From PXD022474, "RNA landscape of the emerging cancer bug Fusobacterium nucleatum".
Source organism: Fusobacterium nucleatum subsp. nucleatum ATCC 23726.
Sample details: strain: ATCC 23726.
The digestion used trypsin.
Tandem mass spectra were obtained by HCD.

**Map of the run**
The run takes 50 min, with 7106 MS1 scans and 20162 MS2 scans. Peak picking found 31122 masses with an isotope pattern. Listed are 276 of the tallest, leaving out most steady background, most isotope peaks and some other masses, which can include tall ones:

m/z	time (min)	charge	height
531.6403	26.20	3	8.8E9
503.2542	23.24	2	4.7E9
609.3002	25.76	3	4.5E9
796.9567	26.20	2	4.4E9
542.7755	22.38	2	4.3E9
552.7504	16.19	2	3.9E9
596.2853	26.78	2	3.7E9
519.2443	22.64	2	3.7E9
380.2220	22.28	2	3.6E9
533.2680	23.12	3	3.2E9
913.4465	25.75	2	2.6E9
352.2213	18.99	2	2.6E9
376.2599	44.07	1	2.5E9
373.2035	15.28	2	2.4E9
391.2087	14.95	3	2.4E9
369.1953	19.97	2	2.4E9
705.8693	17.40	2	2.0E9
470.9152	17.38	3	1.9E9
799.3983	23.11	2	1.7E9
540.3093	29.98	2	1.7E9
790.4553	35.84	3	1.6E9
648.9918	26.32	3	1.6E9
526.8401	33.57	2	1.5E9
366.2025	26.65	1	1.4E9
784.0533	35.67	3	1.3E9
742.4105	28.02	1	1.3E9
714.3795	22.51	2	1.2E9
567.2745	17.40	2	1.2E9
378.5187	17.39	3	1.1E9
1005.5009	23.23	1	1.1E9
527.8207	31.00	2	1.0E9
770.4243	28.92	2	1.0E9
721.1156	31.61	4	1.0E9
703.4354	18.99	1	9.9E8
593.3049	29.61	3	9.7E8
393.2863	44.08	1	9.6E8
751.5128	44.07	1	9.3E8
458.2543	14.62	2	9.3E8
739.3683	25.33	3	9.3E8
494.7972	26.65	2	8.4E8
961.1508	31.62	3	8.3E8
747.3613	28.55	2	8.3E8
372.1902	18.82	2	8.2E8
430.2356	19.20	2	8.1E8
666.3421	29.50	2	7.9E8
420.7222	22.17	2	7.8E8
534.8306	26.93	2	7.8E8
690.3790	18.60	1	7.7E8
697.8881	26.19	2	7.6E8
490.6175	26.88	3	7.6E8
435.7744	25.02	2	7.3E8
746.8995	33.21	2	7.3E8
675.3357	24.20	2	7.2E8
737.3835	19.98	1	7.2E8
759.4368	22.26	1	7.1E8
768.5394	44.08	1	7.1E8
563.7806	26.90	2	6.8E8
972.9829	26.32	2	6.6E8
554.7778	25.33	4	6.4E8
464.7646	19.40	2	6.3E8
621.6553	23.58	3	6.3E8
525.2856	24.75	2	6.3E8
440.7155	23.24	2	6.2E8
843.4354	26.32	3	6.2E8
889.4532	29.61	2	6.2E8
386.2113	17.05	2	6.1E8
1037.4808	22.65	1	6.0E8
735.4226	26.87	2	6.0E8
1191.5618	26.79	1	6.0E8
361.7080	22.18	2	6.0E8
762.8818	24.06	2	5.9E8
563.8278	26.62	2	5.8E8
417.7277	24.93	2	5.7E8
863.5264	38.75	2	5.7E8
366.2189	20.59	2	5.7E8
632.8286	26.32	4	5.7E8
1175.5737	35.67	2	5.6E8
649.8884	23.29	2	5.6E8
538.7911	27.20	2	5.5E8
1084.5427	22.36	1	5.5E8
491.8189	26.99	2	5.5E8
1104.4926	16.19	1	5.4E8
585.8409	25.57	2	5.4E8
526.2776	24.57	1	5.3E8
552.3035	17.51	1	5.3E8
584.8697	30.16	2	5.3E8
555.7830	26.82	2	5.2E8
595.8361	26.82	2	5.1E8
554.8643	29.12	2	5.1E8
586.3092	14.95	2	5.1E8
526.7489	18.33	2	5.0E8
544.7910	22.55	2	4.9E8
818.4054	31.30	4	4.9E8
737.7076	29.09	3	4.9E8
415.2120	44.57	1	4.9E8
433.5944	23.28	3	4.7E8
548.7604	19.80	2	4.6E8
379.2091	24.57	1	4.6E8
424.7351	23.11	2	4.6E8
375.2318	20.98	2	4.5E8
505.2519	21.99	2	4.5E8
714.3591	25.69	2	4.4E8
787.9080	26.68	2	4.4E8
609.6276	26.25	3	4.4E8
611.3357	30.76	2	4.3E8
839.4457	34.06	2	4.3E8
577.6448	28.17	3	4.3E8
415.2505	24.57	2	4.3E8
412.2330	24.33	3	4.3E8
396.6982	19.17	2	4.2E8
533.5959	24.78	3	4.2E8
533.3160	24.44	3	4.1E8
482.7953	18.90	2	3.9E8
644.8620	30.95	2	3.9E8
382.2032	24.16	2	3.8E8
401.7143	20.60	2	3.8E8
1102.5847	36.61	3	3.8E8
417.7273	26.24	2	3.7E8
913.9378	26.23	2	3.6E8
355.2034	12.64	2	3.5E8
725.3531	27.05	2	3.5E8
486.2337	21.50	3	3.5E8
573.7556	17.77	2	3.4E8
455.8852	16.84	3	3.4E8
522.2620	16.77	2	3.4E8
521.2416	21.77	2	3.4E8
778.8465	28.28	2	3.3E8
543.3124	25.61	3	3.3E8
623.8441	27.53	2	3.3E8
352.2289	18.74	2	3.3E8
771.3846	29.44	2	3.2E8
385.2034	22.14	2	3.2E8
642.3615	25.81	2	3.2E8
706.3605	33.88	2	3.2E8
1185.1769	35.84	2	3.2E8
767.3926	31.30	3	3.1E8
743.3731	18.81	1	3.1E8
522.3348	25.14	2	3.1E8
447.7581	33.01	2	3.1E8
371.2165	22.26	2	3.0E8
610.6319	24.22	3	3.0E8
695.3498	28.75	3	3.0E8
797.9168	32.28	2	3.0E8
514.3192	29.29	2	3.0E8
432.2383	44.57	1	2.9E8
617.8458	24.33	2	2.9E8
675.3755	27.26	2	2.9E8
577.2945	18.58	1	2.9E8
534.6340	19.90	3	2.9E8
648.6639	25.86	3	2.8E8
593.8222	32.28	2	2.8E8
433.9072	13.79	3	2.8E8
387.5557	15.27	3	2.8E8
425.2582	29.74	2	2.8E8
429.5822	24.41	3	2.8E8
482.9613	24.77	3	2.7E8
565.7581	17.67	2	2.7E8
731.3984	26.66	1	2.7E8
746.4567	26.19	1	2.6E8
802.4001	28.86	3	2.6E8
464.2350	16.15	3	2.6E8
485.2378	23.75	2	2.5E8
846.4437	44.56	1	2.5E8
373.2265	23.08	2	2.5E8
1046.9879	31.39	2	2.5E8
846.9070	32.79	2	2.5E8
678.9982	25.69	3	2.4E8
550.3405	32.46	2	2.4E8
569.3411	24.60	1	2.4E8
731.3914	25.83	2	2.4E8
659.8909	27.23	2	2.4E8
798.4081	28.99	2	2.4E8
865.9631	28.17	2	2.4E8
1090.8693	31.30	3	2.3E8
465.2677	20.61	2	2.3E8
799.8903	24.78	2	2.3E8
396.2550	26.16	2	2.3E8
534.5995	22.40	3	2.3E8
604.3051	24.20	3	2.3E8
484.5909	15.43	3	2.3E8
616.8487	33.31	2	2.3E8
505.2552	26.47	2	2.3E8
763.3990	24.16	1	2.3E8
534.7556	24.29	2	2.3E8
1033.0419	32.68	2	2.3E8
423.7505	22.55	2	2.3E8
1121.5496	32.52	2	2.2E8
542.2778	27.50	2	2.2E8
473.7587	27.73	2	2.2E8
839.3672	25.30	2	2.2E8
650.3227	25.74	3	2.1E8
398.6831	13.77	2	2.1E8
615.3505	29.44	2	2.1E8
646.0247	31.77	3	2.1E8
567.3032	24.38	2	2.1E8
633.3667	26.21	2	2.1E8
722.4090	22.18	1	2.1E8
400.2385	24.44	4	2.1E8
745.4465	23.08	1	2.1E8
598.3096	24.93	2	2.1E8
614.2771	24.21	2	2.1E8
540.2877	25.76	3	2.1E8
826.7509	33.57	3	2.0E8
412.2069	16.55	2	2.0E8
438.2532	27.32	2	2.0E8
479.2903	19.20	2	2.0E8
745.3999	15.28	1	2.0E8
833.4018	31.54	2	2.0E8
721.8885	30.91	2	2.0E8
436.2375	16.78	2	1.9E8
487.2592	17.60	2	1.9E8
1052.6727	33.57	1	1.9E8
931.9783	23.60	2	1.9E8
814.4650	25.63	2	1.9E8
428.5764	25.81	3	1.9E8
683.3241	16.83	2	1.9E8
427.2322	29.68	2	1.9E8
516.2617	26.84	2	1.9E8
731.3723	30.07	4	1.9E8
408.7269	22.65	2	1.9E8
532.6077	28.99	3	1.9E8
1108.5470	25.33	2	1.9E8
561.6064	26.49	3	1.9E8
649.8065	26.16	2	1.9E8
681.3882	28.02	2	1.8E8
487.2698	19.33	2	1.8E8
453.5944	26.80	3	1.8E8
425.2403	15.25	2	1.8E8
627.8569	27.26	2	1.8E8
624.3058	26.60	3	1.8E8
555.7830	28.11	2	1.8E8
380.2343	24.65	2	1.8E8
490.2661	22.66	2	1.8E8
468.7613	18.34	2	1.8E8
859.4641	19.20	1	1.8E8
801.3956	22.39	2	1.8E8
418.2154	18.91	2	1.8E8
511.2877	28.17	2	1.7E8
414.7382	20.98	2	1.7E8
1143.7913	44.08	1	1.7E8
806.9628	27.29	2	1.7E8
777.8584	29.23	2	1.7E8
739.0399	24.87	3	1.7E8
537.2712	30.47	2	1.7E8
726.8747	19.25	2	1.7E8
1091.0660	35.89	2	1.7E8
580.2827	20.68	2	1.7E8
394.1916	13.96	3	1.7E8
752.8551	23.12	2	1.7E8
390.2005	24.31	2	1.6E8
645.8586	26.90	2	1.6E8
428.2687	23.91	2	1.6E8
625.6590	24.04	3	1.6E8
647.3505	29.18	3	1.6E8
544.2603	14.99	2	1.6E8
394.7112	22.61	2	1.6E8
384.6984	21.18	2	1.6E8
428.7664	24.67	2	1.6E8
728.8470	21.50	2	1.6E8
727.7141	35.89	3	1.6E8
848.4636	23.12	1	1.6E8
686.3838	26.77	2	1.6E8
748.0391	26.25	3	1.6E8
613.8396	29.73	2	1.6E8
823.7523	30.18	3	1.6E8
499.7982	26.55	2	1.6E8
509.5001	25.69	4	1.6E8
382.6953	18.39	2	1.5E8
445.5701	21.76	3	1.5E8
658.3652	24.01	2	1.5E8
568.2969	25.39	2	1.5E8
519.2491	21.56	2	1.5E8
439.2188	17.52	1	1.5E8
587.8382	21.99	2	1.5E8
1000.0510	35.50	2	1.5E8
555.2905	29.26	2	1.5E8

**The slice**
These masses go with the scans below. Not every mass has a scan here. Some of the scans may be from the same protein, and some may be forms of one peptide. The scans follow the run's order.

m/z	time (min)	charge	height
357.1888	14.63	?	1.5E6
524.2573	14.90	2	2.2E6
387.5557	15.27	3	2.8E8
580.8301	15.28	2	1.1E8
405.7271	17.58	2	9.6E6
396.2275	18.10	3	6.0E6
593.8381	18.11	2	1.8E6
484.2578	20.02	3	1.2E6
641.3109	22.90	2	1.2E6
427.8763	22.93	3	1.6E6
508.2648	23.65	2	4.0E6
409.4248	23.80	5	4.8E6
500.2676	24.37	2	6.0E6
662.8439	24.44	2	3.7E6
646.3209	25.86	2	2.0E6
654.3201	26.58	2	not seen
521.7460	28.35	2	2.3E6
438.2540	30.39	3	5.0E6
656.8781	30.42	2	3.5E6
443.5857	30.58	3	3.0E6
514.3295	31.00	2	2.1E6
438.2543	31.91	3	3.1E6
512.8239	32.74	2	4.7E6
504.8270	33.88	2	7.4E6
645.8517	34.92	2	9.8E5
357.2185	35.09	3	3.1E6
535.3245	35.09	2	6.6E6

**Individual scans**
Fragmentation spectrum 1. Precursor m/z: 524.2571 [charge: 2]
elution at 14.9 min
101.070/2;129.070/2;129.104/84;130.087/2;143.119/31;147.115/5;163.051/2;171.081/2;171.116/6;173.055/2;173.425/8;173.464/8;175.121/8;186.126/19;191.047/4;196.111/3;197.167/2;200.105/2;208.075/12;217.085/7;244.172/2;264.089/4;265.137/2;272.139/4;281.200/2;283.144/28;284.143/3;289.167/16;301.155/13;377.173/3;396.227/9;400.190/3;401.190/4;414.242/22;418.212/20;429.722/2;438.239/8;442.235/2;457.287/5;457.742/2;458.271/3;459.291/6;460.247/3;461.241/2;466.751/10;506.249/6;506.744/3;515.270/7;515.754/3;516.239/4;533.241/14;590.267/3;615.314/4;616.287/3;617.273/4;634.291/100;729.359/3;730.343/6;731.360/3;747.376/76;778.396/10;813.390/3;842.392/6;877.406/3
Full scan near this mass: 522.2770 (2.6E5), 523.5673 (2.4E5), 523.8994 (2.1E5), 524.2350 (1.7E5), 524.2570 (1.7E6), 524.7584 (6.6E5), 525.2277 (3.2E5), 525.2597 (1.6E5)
Possible sequences: {"DGKITDENR": "very strong"}
Peak assignments: 175.121 (y1), 186.126 (internal-GK), 217.085 (internal-TD), 272.139 (y2-NH3), 283.144 (b3-H2O), 289.167 (y2), 301.155 (b3), 396.227 (b4-H2O), 401.190 (y3-NH3), 414.242 (b4), 418.212 (y3), 429.722 (y7-NH3 2+), 438.239 (y7 2+), 457.742 (y8-H2O 2+), 458.271 (internal-KITD), 466.751 (y8 2+), 515.754 (parent-NH3 2+), 533.241 (y4), 634.291 (y5), 729.359 (y6-H2O), 730.343 (y6-NH3), 747.376 (y6)

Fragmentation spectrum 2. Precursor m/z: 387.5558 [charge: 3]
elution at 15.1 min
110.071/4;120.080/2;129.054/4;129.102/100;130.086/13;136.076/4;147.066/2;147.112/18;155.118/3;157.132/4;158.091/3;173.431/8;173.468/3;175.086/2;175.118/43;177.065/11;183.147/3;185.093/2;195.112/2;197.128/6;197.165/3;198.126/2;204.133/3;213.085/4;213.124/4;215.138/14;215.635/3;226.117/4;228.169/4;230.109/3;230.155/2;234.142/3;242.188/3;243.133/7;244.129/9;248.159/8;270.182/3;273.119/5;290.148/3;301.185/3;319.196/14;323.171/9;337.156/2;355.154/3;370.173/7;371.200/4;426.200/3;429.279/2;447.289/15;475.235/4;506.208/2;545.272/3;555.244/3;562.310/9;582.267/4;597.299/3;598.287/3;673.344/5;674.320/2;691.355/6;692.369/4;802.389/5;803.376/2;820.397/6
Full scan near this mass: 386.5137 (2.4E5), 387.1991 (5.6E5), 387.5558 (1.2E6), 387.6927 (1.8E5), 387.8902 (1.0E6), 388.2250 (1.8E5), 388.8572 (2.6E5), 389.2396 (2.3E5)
Possible sequences: {"VKIEEDKATK": "very strong"}
Peak assignments: 129.102 (y1-H2O), 130.086 (y1-NH3), 147.112 (y1), 215.635 (y4-NH3 2+), 228.169 (b2), 248.159 (y2), 301.185 (y3-H2O), 319.196 (y3), 429.279 (y4-H2O), 447.289 (y4), 562.310 (y5), 673.344 (y6-H2O), 691.355 (y6), 802.389 (y7-H2O), 803.376 (y7-NH3), 820.397 (y7)

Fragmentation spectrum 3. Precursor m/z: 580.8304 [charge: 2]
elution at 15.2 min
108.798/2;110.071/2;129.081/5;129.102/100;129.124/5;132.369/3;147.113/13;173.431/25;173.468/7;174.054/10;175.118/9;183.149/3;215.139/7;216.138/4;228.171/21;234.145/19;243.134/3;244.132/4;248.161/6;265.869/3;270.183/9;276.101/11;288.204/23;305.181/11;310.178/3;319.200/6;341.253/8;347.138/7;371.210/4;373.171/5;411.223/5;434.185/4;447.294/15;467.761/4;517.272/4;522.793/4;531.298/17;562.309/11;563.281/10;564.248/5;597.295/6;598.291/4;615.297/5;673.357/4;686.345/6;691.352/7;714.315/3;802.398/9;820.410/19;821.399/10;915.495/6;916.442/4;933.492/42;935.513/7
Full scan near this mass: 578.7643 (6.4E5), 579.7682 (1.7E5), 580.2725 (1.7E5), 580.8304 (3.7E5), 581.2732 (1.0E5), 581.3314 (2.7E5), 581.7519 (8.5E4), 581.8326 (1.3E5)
The same neutral mass as scan 2, in a different charge state and at about the same time. The peaks in common include scan 2's b2, y1, y2, y3, y4, y5, y6 and y7.
Possible sequences: {"VKIEEDKATK": "very strong"}
Peak assignments: 129.102 (y1-H2O), 147.113 (y1), 228.171 (b2), 248.161 (y2), 319.200 (y3), 341.253 (b3), 373.171 (internal-EDK), 447.294 (y4), 531.298 (y9 2+), 562.309 (y5), 673.357 (y6-H2O), 691.352 (y6), 802.398 (y7-H2O), 820.410 (y7), 915.495 (y8-H2O), 933.492 (y8)

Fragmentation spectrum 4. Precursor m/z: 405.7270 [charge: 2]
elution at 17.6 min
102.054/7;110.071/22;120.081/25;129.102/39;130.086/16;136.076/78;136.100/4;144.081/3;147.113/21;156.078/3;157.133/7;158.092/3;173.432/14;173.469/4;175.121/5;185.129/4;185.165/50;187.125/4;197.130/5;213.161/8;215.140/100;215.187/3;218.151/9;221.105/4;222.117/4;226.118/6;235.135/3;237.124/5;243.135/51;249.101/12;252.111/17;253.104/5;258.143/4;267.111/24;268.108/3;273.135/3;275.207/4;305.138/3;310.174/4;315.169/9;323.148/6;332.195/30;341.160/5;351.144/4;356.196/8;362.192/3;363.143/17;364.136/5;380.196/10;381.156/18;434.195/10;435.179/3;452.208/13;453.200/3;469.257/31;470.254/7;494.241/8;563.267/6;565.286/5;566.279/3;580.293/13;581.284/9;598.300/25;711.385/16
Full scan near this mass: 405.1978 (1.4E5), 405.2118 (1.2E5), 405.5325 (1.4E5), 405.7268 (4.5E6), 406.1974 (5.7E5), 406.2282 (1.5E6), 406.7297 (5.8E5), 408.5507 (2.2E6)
Possible sequences: {"VLEHNAK": "very strong"}
Peak assignments: 102.054 (imm(E)), 110.071 (imm(H)), 129.102 (y1-H2O), 130.086 (y1-NH3), 147.113 (y1), 185.165 (a2), 213.161 (b2), 218.151 (y2), 235.135 (y4 2+), 315.169 (y3-NH3), 323.148 (internal-HNA), 332.195 (y3), 356.196 (y6 2+), 363.143 (internal-EHN-H2O), 380.196 (internal-LEH), 381.156 (internal-EHN), 469.257 (y4), 494.241 (internal-LEHN), 580.293 (y5-H2O), 598.300 (y5), 711.385 (y6)

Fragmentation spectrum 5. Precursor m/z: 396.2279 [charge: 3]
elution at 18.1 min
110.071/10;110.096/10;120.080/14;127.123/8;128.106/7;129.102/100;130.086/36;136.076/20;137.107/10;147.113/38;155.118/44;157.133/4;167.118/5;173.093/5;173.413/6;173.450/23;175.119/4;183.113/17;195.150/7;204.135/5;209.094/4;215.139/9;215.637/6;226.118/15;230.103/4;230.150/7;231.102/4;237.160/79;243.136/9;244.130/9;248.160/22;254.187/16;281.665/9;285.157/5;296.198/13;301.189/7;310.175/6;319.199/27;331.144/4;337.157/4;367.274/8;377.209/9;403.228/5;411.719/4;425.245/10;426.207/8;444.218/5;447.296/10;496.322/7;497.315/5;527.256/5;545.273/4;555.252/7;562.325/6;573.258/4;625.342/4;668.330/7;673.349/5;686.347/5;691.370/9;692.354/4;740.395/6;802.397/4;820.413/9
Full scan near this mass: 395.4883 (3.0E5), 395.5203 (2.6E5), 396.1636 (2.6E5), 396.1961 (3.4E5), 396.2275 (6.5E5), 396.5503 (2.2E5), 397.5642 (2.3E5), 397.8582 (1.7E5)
Compared with scan 3, the neutral mass is about 26.02 Da heavier. Recurring here: that scan's y1, y2, y3, y4 and y7. Shifted by that mass: that scan's b2 to 254.187, b3 to 367.274.
Possible sequences: {"[+26.0157]-VKIEEDKATK": "strong"}
Peak assignments: 129.102 (y1-H2O), 130.086 (y1-NH3), 147.113 (y1), 215.637 (y4-NH3 2+), 230.150 (y2-H2O), 237.160 (b2-NH3), 248.160 (y2), 254.187 (b2), 281.665 (y5 2+), 301.189 (y3-H2O), 319.199 (y3), 367.274 (b3), 447.296 (y4), 496.322 (b4), 562.325 (y5), 673.349 (y6-H2O), 691.370 (y6), 740.395 (b6), 802.397 (y7-H2O), 820.413 (y7)

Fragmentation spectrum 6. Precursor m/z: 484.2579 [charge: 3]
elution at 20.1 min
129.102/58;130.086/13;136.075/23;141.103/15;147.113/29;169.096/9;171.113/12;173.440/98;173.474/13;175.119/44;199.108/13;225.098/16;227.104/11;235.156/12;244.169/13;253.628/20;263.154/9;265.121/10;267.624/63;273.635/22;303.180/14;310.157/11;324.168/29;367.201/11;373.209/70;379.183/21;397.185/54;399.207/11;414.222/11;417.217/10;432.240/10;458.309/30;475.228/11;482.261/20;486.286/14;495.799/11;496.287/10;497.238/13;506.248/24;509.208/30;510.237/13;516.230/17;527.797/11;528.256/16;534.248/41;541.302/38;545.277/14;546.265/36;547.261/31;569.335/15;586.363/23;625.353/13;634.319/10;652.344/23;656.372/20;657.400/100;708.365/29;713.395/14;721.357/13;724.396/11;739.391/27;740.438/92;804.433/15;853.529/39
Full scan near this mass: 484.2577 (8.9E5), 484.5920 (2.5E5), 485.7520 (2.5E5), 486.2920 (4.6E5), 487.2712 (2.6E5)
Possible sequences: {"HSTAHLM[+15.9949]AQAVLR": "very strong"}
Peak assignments: 175.119 (y1), 225.098 (b2), 267.624 (b5 2+), 324.168 (b6 2+), 397.185 (b4), 458.309 (y4), 495.799 (y9-CH4SO 2+), 497.238 (b9 2+), 506.248 (a5), 516.230 (b5-H2O), 527.797 (y9 2+), 534.248 (b5), 569.335 (y5-NH3), 586.363 (y5), 657.400 (y6), 740.438 (y7-CH4SO), 804.433 (y7), 853.529 (y8-CH4SO)

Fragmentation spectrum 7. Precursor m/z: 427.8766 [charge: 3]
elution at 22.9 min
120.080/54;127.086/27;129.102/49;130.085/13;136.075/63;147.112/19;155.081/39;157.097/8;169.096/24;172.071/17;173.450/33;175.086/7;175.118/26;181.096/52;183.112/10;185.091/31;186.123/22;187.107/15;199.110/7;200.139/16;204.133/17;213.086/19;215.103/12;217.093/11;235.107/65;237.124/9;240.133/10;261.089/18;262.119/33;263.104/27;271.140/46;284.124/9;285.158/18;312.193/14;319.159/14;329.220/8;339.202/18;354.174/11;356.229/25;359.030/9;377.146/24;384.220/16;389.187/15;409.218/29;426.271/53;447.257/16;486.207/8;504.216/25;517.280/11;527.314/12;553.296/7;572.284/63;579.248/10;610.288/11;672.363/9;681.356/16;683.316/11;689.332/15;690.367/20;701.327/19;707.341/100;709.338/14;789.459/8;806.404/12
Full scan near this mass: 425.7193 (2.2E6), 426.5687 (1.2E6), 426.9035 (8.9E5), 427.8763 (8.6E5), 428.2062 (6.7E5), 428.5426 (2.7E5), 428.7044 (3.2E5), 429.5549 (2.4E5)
Possible sequences: {"VDFNVPM[+31.9898]KDGK": "strong"}
Peak assignments: 120.080 (imm(F)), 129.102 (y1-H2O), 130.085 (y1-NH3), 147.112 (y1), 186.123 (y2-H2O), 187.107 (a2), 204.133 (y2), 215.103 (b2), 319.159 (y3), 354.174 (y6 2+), 377.146 (internal-DFN), 389.187 (internal-PM[+31.9898]K), 447.257 (y4), 504.216 (internal-PM[+31.9898]KD), 610.288 (y5), 689.332 (y6-H2O), 707.341 (y6), 806.404 (y7)

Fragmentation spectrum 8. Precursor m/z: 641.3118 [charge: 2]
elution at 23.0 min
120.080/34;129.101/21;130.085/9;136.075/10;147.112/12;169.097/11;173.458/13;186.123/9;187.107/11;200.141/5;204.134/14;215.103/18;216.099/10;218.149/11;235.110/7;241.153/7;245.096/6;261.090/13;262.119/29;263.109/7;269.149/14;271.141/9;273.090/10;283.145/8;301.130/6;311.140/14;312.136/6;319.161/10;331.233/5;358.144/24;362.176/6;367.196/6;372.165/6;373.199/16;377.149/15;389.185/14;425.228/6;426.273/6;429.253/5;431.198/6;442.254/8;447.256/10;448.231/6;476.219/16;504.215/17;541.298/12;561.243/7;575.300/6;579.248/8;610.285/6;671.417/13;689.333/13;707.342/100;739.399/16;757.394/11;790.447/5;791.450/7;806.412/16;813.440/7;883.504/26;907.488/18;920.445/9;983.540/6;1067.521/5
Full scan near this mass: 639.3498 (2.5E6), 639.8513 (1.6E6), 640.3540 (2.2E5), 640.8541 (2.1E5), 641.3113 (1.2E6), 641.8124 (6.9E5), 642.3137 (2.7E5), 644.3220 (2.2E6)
Same neutral mass as scan 7, at another charge and at about the same time. Shared peaks include scan 7's b2, y1, y2, y3, y4, y5, y6 and y7.
Possible sequences: {"VDFNVPM[+31.9898]KDGK": "strong"}
Peak assignments: 120.080 (imm(F)), 129.101 (y1-H2O), 130.085 (y1-NH3), 147.112 (y1), 186.123 (y2-H2O), 187.107 (a2), 204.134 (y2), 215.103 (b2), 319.161 (y3), 362.176 (b3), 377.149 (internal-DFN), 389.185 (internal-PM[+31.9898]K), 429.253 (y4-H2O), 447.256 (y4), 476.219 (b4), 504.215 (internal-PM[+31.9898]KD), 610.285 (y5), 689.333 (y6-H2O), 707.342 (y6), 806.412 (y7), 920.445 (y8), 1067.521 (y9)

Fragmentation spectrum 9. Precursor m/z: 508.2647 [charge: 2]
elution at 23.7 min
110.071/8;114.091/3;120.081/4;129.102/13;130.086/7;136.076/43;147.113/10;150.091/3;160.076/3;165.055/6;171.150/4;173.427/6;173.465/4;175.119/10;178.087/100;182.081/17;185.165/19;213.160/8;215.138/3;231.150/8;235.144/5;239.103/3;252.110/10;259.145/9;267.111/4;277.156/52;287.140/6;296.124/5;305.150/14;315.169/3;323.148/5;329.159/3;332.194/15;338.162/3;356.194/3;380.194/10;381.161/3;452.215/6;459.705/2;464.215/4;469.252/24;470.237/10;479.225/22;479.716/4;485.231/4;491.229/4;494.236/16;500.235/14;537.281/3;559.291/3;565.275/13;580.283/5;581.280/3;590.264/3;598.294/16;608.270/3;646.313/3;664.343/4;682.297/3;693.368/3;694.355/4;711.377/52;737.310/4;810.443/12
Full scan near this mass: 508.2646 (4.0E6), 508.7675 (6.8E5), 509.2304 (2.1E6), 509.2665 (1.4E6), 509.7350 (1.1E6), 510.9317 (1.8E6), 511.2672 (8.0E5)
Compared with scan 4, this peptide measures about 205.08 Da heavier. Recurring here: that scan's y1, y3, y4, y5, y6 and y6 2+.
Possible sequences: {"[+42.0106]-YVLEHNAK": "moderate"}
Peak assignments: 110.071 (imm(H)), 129.102 (y1-H2O), 130.086 (y1-NH3), 136.076 (imm(Y)), 147.113 (y1), 178.087 (a1), 185.165 (internal-VL-CO), 213.160 (internal-VL), 252.110 (internal-HN), 267.111 (internal-EH), 277.156 (a2), 287.140 (b2-H2O), 305.150 (b2), 315.169 (y3-NH3), 323.148 (internal-HNA), 332.194 (y3), 356.194 (y6 2+), 380.194 (internal-LEH), 469.252 (y4), 494.236 (internal-LEHN), 580.283 (y5-H2O), 598.294 (y5), 693.368 (y6-H2O), 694.355 (y6-NH3), 711.377 (y6), 810.443 (y7)

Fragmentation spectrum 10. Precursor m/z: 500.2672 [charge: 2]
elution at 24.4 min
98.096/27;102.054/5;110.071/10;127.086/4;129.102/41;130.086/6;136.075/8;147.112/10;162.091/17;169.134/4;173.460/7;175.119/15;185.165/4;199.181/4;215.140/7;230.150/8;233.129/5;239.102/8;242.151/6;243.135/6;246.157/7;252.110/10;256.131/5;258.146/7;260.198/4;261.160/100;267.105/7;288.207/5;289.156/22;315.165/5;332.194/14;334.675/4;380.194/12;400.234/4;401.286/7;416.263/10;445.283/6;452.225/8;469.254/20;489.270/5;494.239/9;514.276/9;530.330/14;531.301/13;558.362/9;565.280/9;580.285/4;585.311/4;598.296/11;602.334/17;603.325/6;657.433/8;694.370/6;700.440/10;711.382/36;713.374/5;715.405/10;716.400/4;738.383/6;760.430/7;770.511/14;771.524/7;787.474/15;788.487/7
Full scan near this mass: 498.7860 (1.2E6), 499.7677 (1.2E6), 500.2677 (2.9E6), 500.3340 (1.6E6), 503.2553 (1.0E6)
Relative to scan 4, the neutral mass is about 189.08 Da heavier. The peaks in common include that scan's y1, y3, y4, y5 and y6.
Possible sequences: {"[+26.0157]-YVLEHNAK": "strong"}
Peak assignments: 102.054 (imm(E)), 110.071 (imm(H)), 129.102 (y1-H2O), 130.086 (y1-NH3), 136.075 (imm(Y)), 147.112 (y1), 162.091 (a1), 261.160 (a2), 289.156 (b2), 315.165 (y3-NH3), 332.194 (y3), 334.675 (b5 2+), 380.194 (internal-LEH), 452.225 (y4-NH3), 469.254 (y4), 494.239 (internal-LEHN), 580.285 (y5-H2O), 598.296 (y5), 711.382 (y6)

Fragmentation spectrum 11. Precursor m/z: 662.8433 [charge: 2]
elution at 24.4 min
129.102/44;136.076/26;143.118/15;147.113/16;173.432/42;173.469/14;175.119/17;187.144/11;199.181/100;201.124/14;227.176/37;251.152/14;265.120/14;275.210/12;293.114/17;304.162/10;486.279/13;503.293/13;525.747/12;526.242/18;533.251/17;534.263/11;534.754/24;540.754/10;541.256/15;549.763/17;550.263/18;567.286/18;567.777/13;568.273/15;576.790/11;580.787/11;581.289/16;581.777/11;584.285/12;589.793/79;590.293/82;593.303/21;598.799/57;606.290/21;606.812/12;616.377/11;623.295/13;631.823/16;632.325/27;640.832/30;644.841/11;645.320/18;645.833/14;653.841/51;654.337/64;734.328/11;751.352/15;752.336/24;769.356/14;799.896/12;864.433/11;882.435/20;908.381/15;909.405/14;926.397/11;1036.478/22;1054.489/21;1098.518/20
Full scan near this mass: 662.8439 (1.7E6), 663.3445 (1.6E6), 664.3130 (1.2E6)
Possible sequences: {"IITDLDLNNKK, carrying a calcium ion in place of two protons (+37.947 Da) at an undetermined site": "weak", "LITDLDLNNKK with a calcium ion in place of two protons (+37.947 Da); the site is not settled": "weak"}
Mass alone cannot separate the I and L versions.
Peak assignments, assuming the first: 129.102 (y1-H2O), 147.113 (y1), 199.181 (a2), 227.176 (b2), 275.210 (y2), 503.293 (y4), 540.754 (y9-H2O 2+), 541.256 (y9-NH3 2+), 549.763 (y9 2+), 550.263 (y9 2+ M+1), 580.787 (b10-H2O 2+), 581.289 (b10-H2O 2+ M+1), 589.793 (b10 2+), 590.293 (b10 2+ M+1), 606.290 (y10 2+), 616.377 (y5), 653.841 (parent-H2O 2+), 654.337 (parent-NH3 2+), 751.352 (y6-H2O), 752.336 (y6-NH3), 769.356 (y6), 864.433 (y7-H2O), 882.435 (y7), 1098.518 (y9)

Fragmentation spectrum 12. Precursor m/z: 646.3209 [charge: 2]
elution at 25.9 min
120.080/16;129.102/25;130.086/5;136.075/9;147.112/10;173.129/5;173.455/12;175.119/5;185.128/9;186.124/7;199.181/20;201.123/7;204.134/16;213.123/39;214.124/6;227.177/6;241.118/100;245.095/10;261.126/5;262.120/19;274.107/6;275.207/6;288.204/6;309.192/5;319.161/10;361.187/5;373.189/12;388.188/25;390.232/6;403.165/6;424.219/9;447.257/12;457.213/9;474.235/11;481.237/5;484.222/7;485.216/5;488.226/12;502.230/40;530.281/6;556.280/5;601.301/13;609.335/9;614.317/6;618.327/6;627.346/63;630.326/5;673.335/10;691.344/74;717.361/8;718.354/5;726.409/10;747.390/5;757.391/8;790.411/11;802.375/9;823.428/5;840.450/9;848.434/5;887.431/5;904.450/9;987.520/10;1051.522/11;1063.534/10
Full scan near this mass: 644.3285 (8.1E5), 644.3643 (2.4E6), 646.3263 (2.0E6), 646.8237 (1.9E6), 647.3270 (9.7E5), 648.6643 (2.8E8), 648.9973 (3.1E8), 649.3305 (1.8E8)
Against scan 8, this peptide measures about 10.02 Da heavier. Shared peaks include scan 8's y1, y2, y3 and y4.
Possible sequences: {"[+26.0157]-VDFNVPM[+15.9949]KDGK": "strong"}
Peak assignments: 120.080 (imm(F)), 129.102 (y1-H2O), 130.086 (y1-NH3), 147.112 (y1), 186.124 (y2-H2O), 204.134 (y2), 213.123 (a2), 241.118 (b2), 245.095 (internal-PM[+15.9949]), 262.120 (internal-FN), 319.161 (y3), 361.187 (internal-FNV), 373.189 (internal-PM[+15.9949]K), 388.188 (b3), 447.257 (y4), 474.235 (a4), 484.222 (b4-H2O), 502.230 (b4), 601.301 (b5), 627.346 (y6-CH4SO), 673.335 (y6-H2O), 691.344 (y6), 726.409 (y7-CH4SO), 790.411 (y7), 887.431 (y8-NH3), 904.450 (y8), 987.520 (y9-CH4SO), 1051.522 (y9)

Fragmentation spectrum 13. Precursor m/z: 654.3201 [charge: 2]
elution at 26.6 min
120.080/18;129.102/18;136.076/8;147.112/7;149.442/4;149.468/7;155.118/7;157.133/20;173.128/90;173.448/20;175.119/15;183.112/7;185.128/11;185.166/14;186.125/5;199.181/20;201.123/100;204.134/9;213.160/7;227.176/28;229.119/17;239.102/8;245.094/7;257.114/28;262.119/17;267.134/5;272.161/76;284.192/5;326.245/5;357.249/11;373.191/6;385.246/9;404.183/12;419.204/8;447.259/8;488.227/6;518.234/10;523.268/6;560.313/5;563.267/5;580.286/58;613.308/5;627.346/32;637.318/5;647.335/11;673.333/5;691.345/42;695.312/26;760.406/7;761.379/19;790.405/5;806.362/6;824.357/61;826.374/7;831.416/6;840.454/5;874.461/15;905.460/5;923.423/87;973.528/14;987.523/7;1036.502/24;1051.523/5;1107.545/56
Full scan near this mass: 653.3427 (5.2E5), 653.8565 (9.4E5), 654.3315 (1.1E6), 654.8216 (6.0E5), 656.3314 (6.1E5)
Possible sequences: {"[+42.0106]-VDFNVPM[+15.9949]KDGK": "very weak"}
Peak assignments: 120.080 (imm(F)), 129.102 (y1-H2O), 147.112 (y1), 186.125 (y2-H2O), 204.134 (y2), 229.119 (a2), 239.102 (b2-H2O), 257.114 (b2), 404.183 (b3), 447.259 (y4), 627.346 (y6-CH4SO), 673.333 (y6-H2O), 691.345 (y6), 790.405 (y7), 840.454 (y8-CH4SO), 987.523 (y9-CH4SO), 1051.523 (y9)

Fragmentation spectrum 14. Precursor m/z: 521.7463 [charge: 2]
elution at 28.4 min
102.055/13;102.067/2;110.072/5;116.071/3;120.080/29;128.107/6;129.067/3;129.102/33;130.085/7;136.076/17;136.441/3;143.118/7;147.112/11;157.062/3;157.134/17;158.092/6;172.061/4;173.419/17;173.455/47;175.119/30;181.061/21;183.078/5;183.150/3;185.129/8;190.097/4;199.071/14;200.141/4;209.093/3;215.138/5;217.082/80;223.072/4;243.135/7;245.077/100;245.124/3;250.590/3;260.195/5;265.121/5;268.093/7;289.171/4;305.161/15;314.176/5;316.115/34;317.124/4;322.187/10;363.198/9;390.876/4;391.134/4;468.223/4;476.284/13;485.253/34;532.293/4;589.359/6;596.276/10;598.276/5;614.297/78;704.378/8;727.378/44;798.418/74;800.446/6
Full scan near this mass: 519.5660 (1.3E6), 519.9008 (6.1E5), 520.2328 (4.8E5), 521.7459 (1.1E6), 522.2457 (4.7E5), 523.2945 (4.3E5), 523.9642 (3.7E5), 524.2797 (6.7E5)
Possible sequences: {"DEAIEYFR": "very strong"}
Peak assignments: 102.055 (imm(E)), 120.080 (imm(F)), 136.076 (imm(Y)), 157.134 (internal-AI-CO), 158.092 (y1-NH3), 175.119 (y1), 185.129 (internal-AI), 215.138 (internal-IE-CO), 217.082 (a2), 243.135 (internal-IE), 245.077 (b2), 305.161 (y2-NH3), 316.115 (b3), 322.187 (y2), 468.223 (y3-NH3), 485.253 (y3), 596.276 (y4-H2O), 614.297 (y4), 727.378 (y5), 798.418 (y6)

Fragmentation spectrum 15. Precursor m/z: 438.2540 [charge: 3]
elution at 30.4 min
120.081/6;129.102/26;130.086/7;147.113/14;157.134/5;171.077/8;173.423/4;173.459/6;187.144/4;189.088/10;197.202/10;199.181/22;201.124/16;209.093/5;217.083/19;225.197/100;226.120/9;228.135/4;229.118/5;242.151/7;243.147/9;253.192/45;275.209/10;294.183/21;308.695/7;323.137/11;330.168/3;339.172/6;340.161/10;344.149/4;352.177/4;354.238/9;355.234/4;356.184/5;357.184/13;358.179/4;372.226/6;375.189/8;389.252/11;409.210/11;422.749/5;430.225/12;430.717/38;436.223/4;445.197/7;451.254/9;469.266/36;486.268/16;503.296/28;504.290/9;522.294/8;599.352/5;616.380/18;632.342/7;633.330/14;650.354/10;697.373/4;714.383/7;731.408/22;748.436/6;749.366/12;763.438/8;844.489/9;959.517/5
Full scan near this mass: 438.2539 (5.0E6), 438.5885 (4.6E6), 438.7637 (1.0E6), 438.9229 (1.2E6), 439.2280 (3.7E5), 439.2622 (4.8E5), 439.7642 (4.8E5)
Possible sequences: {"[+26.0157]-IITDLDLNNKK": "weak", "[+26.0157]-LITDLDLNNKK": "weak"}
Mass alone cannot separate the I and L versions.
Peak assignments, assuming the first: 129.102 (y1-H2O), 130.086 (y1-NH3), 147.113 (y1), 189.088 (internal-TD-CO), 201.124 (internal-DL-CO), 217.083 (internal-TD), 225.197 (a2), 228.135 (internal-LN), 229.118 (internal-DL), 243.147 (internal-NK), 253.192 (b2), 275.209 (y2), 308.695 (y5 2+), 330.168 (internal-ITD), 344.149 (internal-DLD), 354.238 (b3), 372.226 (y3-NH3), 389.252 (y3), 422.749 (y7 2+), 445.197 (internal-TDLD), 451.254 (b4-H2O), 469.266 (b4), 486.268 (y4-NH3), 503.296 (y4), 599.352 (y5-NH3), 616.380 (y5), 697.373 (b6), 714.383 (y6-NH3), 731.408 (y6), 844.489 (y7), 959.517 (y8)

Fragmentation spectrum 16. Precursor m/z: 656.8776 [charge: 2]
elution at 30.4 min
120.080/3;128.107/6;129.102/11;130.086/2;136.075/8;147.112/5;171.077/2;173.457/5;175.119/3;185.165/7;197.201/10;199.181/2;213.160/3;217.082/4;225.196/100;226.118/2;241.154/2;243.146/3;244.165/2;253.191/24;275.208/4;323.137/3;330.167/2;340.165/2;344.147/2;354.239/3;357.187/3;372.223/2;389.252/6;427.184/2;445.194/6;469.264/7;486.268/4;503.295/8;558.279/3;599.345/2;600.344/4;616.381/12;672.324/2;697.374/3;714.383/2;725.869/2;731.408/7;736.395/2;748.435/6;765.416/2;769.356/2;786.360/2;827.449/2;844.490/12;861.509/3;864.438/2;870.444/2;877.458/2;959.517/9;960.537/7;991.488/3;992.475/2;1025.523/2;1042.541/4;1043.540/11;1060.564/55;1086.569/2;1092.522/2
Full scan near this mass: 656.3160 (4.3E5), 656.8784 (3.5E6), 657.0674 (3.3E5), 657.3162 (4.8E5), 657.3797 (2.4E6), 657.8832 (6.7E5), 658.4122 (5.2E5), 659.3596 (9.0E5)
Possible sequences: {"[+26.0157]-IITDLDLNNKK": "weak", "[+26.0157]-LITDLDLNNKK": "weak"}
Mass alone cannot separate the I and L versions.
Peak assignments, assuming the first: 129.102 (y1-H2O), 130.086 (y1-NH3), 147.112 (y1), 217.082 (internal-TD), 225.196 (a2), 243.146 (internal-NK), 253.191 (b2), 275.208 (y2), 330.167 (internal-ITD), 344.147 (internal-DLD), 354.239 (b3), 357.187 (internal-NNK), 372.223 (y3-NH3), 389.252 (y3), 445.194 (internal-TDLD), 469.264 (b4), 486.268 (y4-NH3), 503.295 (y4), 616.381 (y5), 697.374 (b6), 714.383 (y6-NH3), 731.408 (y6), 844.490 (y7), 959.517 (y8), 1043.540 (y9-NH3), 1060.564 (y9)

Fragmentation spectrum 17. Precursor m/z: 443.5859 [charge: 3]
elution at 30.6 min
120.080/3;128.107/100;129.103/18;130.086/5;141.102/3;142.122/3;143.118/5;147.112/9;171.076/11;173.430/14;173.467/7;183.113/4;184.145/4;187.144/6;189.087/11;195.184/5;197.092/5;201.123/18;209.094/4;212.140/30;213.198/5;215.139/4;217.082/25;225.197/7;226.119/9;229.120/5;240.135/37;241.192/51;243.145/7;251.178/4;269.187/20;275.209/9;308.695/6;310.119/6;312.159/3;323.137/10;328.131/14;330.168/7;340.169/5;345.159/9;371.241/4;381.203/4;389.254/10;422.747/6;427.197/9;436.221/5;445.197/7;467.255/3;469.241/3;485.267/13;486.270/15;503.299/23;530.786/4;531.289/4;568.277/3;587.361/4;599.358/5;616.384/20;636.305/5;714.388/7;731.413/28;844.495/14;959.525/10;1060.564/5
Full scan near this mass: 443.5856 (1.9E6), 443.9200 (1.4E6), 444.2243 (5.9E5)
Possible sequences: {"[+42.0106]-IITDLDLNNKK": "weak", "[+42.0106]-LITDLDLNNKK": "weak"}
Mass alone cannot separate the I and L versions.
Peak assignments, assuming the first: 128.107 (a1), 129.103 (y1-H2O), 130.086 (y1-NH3), 147.112 (y1), 187.144 (internal-IT-CO), 189.087 (internal-TD-CO), 201.123 (internal-DL-CO), 215.139 (internal-IT), 217.082 (internal-TD), 229.120 (internal-DL), 241.192 (a2), 243.145 (internal-NK), 251.178 (b2-H2O), 269.187 (b2), 275.209 (y2), 308.695 (y5 2+), 312.159 (internal-ITD-H2O), 330.168 (internal-ITD), 371.241 (y3-H2O), 389.254 (y3), 422.747 (y7 2+), 445.197 (internal-TDLD), 467.255 (b4-H2O), 485.267 (b4), 486.270 (y4-NH3), 503.299 (y4), 530.786 (y9 2+), 531.289 (y9 2+ M+1), 599.358 (y5-NH3), 616.384 (y5), 714.388 (y6-NH3), 731.413 (y6), 844.495 (y7), 959.525 (y8), 1060.564 (y9)

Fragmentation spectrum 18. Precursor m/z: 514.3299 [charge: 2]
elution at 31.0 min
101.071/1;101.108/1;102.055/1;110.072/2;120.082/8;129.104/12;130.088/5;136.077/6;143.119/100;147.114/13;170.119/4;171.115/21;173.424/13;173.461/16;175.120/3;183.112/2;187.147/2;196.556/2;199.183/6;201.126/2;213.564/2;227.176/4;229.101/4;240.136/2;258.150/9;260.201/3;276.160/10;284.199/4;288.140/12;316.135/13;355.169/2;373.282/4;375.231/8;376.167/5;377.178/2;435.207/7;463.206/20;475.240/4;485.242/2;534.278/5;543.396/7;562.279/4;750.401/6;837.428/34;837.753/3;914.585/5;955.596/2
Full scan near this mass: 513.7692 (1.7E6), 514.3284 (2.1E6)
Possible sequences: {"LGSNIGLLIK": "very strong"}
Peak assignments: 101.108 (imm(K)), 129.104 (y1-H2O), 130.088 (y1-NH3), 143.119 (a2), 147.114 (y1), 171.115 (b2), 240.136 (b3-H2O), 258.150 (b3), 260.201 (y2), 355.169 (b4-NH3), 373.282 (y3), 543.396 (y5), 914.585 (y9)

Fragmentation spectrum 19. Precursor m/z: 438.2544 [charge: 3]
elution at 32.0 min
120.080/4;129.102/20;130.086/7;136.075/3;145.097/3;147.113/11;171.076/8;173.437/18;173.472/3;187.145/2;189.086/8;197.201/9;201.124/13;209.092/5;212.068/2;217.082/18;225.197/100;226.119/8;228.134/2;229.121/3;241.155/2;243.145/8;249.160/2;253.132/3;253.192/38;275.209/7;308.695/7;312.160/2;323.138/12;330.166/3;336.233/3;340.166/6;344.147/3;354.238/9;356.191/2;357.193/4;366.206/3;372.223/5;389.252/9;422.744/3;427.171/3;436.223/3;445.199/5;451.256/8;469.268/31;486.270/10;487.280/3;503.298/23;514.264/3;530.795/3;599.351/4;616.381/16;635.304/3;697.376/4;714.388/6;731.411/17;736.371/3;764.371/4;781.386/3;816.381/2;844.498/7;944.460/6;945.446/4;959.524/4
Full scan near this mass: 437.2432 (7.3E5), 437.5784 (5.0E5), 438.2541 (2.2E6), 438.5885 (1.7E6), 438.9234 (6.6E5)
Possible sequences: {"[+26.0157]-IITDLDLNNKK": "weak", "[+26.0157]-LITDLDLNNKK": "weak"}
Mass alone cannot separate the I and L versions.
Peak assignments, assuming the first: 129.102 (y1-H2O), 130.086 (y1-NH3), 147.113 (y1), 189.086 (internal-TD-CO), 201.124 (internal-DL-CO), 217.082 (internal-TD), 225.197 (a2), 228.134 (internal-LN), 229.121 (internal-DL), 243.145 (internal-NK), 253.192 (b2), 275.209 (y2), 308.695 (y5 2+), 330.166 (internal-ITD), 336.233 (b3-H2O), 344.147 (internal-DLD), 354.238 (b3), 366.206 (y6 2+), 372.223 (y3-NH3), 389.252 (y3), 422.744 (y7 2+), 451.256 (b4-H2O), 469.268 (b4), 486.270 (y4-NH3), 503.298 (y4), 530.795 (y9 2+), 599.351 (y5-NH3), 616.381 (y5), 697.376 (b6), 714.388 (y6-NH3), 731.411 (y6), 844.498 (y7), 959.524 (y8)

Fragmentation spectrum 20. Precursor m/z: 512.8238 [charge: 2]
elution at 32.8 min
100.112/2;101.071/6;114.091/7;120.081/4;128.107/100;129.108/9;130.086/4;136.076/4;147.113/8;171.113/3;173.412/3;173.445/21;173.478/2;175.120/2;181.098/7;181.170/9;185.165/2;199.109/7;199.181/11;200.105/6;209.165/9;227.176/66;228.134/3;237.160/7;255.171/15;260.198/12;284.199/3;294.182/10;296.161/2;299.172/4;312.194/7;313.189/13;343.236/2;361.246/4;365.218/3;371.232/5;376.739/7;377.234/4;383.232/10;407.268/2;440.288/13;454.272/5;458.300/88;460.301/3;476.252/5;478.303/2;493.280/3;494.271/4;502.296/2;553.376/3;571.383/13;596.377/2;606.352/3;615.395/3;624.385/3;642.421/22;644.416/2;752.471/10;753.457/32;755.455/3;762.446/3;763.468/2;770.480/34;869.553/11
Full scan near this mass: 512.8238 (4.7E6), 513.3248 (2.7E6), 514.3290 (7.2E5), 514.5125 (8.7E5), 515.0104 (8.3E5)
Possible sequences: {"[+42.0106]-IVQALPTIK": "strong"}
Peak assignments: 101.071 (imm(Q)), 128.107 (a1), 130.086 (y1-NH3), 147.113 (y1), 171.113 (internal-PT-CO), 181.098 (internal-PT-H2O), 199.109 (internal-PT), 200.105 (internal-QA), 227.176 (a2), 228.134 (internal-VQ), 237.160 (b2-H2O), 255.171 (b2), 260.198 (y2), 294.182 (internal-LPT-H2O), 299.172 (internal-VQA), 312.194 (internal-LPT), 313.189 (internal-QAL), 343.236 (y3-H2O), 361.246 (y3), 365.218 (b3-H2O), 376.739 (y7-H2O 2+), 377.234 (y7-NH3 2+), 383.232 (b3), 440.288 (y4-H2O), 454.272 (b4), 458.300 (y4), 553.376 (y5-H2O), 571.383 (y5), 642.421 (y6), 752.471 (y7-H2O), 753.457 (y7-NH3), 770.480 (y7), 869.553 (y8)

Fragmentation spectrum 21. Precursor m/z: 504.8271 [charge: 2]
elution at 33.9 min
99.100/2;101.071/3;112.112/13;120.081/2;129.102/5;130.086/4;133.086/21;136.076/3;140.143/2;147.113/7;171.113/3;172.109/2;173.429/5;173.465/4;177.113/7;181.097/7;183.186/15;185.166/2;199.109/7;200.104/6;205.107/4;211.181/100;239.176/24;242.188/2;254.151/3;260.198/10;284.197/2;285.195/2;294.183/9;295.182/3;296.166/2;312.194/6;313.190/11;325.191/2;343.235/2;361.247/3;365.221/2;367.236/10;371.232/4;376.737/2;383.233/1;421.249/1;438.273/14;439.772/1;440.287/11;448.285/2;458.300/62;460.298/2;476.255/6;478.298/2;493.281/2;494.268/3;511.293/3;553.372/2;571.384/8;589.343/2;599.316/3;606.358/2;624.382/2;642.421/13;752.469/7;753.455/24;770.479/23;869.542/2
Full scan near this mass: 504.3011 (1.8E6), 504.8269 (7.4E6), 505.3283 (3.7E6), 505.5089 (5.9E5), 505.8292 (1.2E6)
Compared with scan 20, the neutral mass is about 15.99 Da lighter. The peaks in common include that scan's y1, y2, y3, y4, y5, y6, y7 and y8. Shifted by that mass: that scan's b2 to 239.176, b3 to 367.236, b4 to 438.273.
Possible sequences: {"[+26.0157]-IVQALPTIK": "strong"}
Peak assignments: 101.071 (imm(Q)), 112.112 (a1), 129.102 (y1-H2O), 130.086 (y1-NH3), 147.113 (y1), 171.113 (internal-PT-CO), 172.109 (internal-QA-CO), 181.097 (internal-PT-H2O), 199.109 (internal-PT), 200.104 (internal-QA), 211.181 (a2), 239.176 (b2), 242.188 (y2-H2O), 260.198 (y2), 294.183 (internal-LPT-H2O), 312.194 (internal-LPT), 313.190 (internal-QAL), 343.235 (y3-H2O), 361.247 (y3), 367.236 (b3), 376.737 (y7-H2O 2+), 383.233 (internal-ALPT), 421.249 (b4-NH3), 438.273 (b4), 440.287 (y4-H2O), 458.300 (y4), 553.372 (y5-H2O), 571.384 (y5), 642.421 (y6), 752.469 (y7-H2O), 753.455 (y7-NH3), 770.479 (y7), 869.542 (y8)

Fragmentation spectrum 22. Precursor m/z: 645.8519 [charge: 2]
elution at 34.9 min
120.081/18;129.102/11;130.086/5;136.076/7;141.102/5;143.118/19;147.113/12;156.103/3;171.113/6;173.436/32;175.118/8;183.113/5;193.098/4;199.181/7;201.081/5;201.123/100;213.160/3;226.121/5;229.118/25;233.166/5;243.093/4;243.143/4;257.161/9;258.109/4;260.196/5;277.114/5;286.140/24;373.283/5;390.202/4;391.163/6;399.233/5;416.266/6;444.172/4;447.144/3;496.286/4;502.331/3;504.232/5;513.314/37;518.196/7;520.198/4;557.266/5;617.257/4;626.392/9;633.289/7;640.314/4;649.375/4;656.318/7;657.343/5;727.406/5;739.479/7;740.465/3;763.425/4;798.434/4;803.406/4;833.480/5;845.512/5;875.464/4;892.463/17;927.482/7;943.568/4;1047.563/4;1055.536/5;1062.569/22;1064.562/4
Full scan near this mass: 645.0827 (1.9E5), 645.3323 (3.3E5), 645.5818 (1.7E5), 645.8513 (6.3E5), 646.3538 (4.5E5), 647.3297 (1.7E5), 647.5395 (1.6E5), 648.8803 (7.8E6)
Possible sequences: {"DIGIENFELIK": "very strong"}
Peak assignments: 120.081 (imm(F)), 129.102 (y1-H2O), 130.086 (y1-NH3), 143.118 (internal-IG-CO), 147.113 (y1), 171.113 (internal-IG), 201.123 (a2), 229.118 (b2), 260.196 (y2), 286.140 (b3), 373.283 (y3), 390.202 (internal-FEL), 391.163 (internal-ENF), 502.331 (y4), 763.425 (y6), 875.464 (y7-NH3), 892.463 (y7), 1062.569 (y9)
Likely interfering peptide: AGEADLVIAGGTESM[+15.9949]SGAGFILPGAIR [z=4] - 175.118 (y1), 258.109 (b3), 444.172 (b5), 513.314 (y5), 739.479 (y7), 943.568 (y9), 1055.536 (b12)

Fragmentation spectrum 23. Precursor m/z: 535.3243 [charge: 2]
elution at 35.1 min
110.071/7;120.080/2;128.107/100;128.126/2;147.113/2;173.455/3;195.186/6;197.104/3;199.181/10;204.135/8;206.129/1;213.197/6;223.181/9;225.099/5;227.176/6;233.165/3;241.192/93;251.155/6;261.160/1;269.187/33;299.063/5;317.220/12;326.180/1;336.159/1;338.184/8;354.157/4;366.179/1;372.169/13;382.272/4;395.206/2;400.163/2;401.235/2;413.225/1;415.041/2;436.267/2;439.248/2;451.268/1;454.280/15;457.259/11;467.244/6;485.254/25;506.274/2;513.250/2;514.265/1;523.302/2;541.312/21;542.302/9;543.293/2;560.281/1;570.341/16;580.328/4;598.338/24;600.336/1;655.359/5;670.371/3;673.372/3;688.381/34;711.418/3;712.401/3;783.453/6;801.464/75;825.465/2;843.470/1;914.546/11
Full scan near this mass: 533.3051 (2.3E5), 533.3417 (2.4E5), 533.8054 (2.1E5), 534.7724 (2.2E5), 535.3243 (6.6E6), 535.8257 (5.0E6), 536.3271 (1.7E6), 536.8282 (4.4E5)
Possible sequences: {"[+42.0106]-LILFSHLGK": "strong"}
Peak assignments: 110.071 (imm(H)), 120.080 (imm(F)), 128.107 (a1), 147.113 (y1), 197.104 (internal-SH-CO), 199.181 (internal-IL-CO), 204.135 (y2), 225.099 (internal-SH), 227.176 (internal-IL), 233.165 (internal-LF-CO), 241.192 (a2), 261.160 (internal-LF), 269.187 (b2), 317.220 (y3), 338.184 (internal-SHL), 354.157 (internal-FSH-H2O), 372.169 (internal-FSH), 382.272 (b3), 395.206 (internal-SHLG), 401.235 (y7 2+), 436.267 (y4-H2O), 454.280 (y4), 485.254 (internal-LFSH), 523.302 (y5-H2O), 541.312 (y5), 670.371 (y6-H2O), 688.381 (y6), 783.453 (y7-H2O), 801.464 (y7), 914.546 (y8)

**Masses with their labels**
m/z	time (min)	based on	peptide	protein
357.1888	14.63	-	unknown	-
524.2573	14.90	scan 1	DGKITDENR	pgk
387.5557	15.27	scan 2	VKIEEDKATK	pgk
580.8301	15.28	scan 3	VKIEEDKATK	pgk
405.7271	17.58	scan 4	VLEHNAK	pgk
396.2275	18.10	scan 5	[+26.0157]-VKIEEDKATK	pgk
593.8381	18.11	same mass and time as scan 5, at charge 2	[+26.0157]-VKIEEDKATK	pgk
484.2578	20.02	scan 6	HSTAHLM[+15.9949]AQAVLR	thrS
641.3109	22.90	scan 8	VDFNVPM[+31.9898]KDGK	pgk
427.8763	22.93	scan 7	VDFNVPM[+31.9898]KDGK	pgk
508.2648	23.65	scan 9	[+42.0106]-YVLEHNAK (uncertain)	pgk, if the peptide is right
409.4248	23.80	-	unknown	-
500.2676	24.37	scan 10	[+26.0157]-YVLEHNAK	pgk
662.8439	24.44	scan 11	IITDLDLNNKK and a calcium ion in place of two protons (+37.947 Da), position not fixed by the fragments (I or L uncertain)	pgk
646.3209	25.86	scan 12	[+26.0157]-VDFNVPM[+15.9949]KDGK	pgk
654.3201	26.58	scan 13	[+42.0106]-VDFNVPM[+15.9949]KDGK (only a guess)	pgk, if the peptide is right
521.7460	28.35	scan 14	DEAIEYFR	thrS
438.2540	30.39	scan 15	[+26.0157]-IITDLDLNNKK (I or L uncertain)	pgk
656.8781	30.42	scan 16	[+26.0157]-IITDLDLNNKK (only a guess)	pgk, if the peptide is right
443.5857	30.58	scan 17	[+42.0106]-IITDLDLNNKK (I or L uncertain)	pgk
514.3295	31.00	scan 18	LGSNIGLLIK	Abortive phage resistance protein (D5REN1)
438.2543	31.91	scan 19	[+26.0157]-IITDLDLNNKK (I or L uncertain)	pgk
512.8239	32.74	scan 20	[+42.0106]-IVQALPTIK	pgk
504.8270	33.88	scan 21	[+26.0157]-IVQALPTIK	pgk
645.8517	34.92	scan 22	DIGIENFELIK	ileS
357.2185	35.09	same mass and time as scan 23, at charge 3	[+42.0106]-LILFSHLGK	pgk
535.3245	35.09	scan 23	[+42.0106]-LILFSHLGK	pgk

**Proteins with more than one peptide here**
- Scans 1, 2, 3, 4, 5, 7, 8, 10, 11, 12, 15, 17, 19, 20, 21 and 23: 8 peptides of Phosphoglycerate kinase (pgk, Q8RFN7). These scans cover residues 4-14 and 19-71 of its 398 residues. Scans 9, 13 and 16 may belong here too.
- Scans 6 and 14: 2 peptides of Threonine--tRNA ligase (thrS, Q8RFS6). These scans cover residues 54-66 and 123-130 of its 620 residues.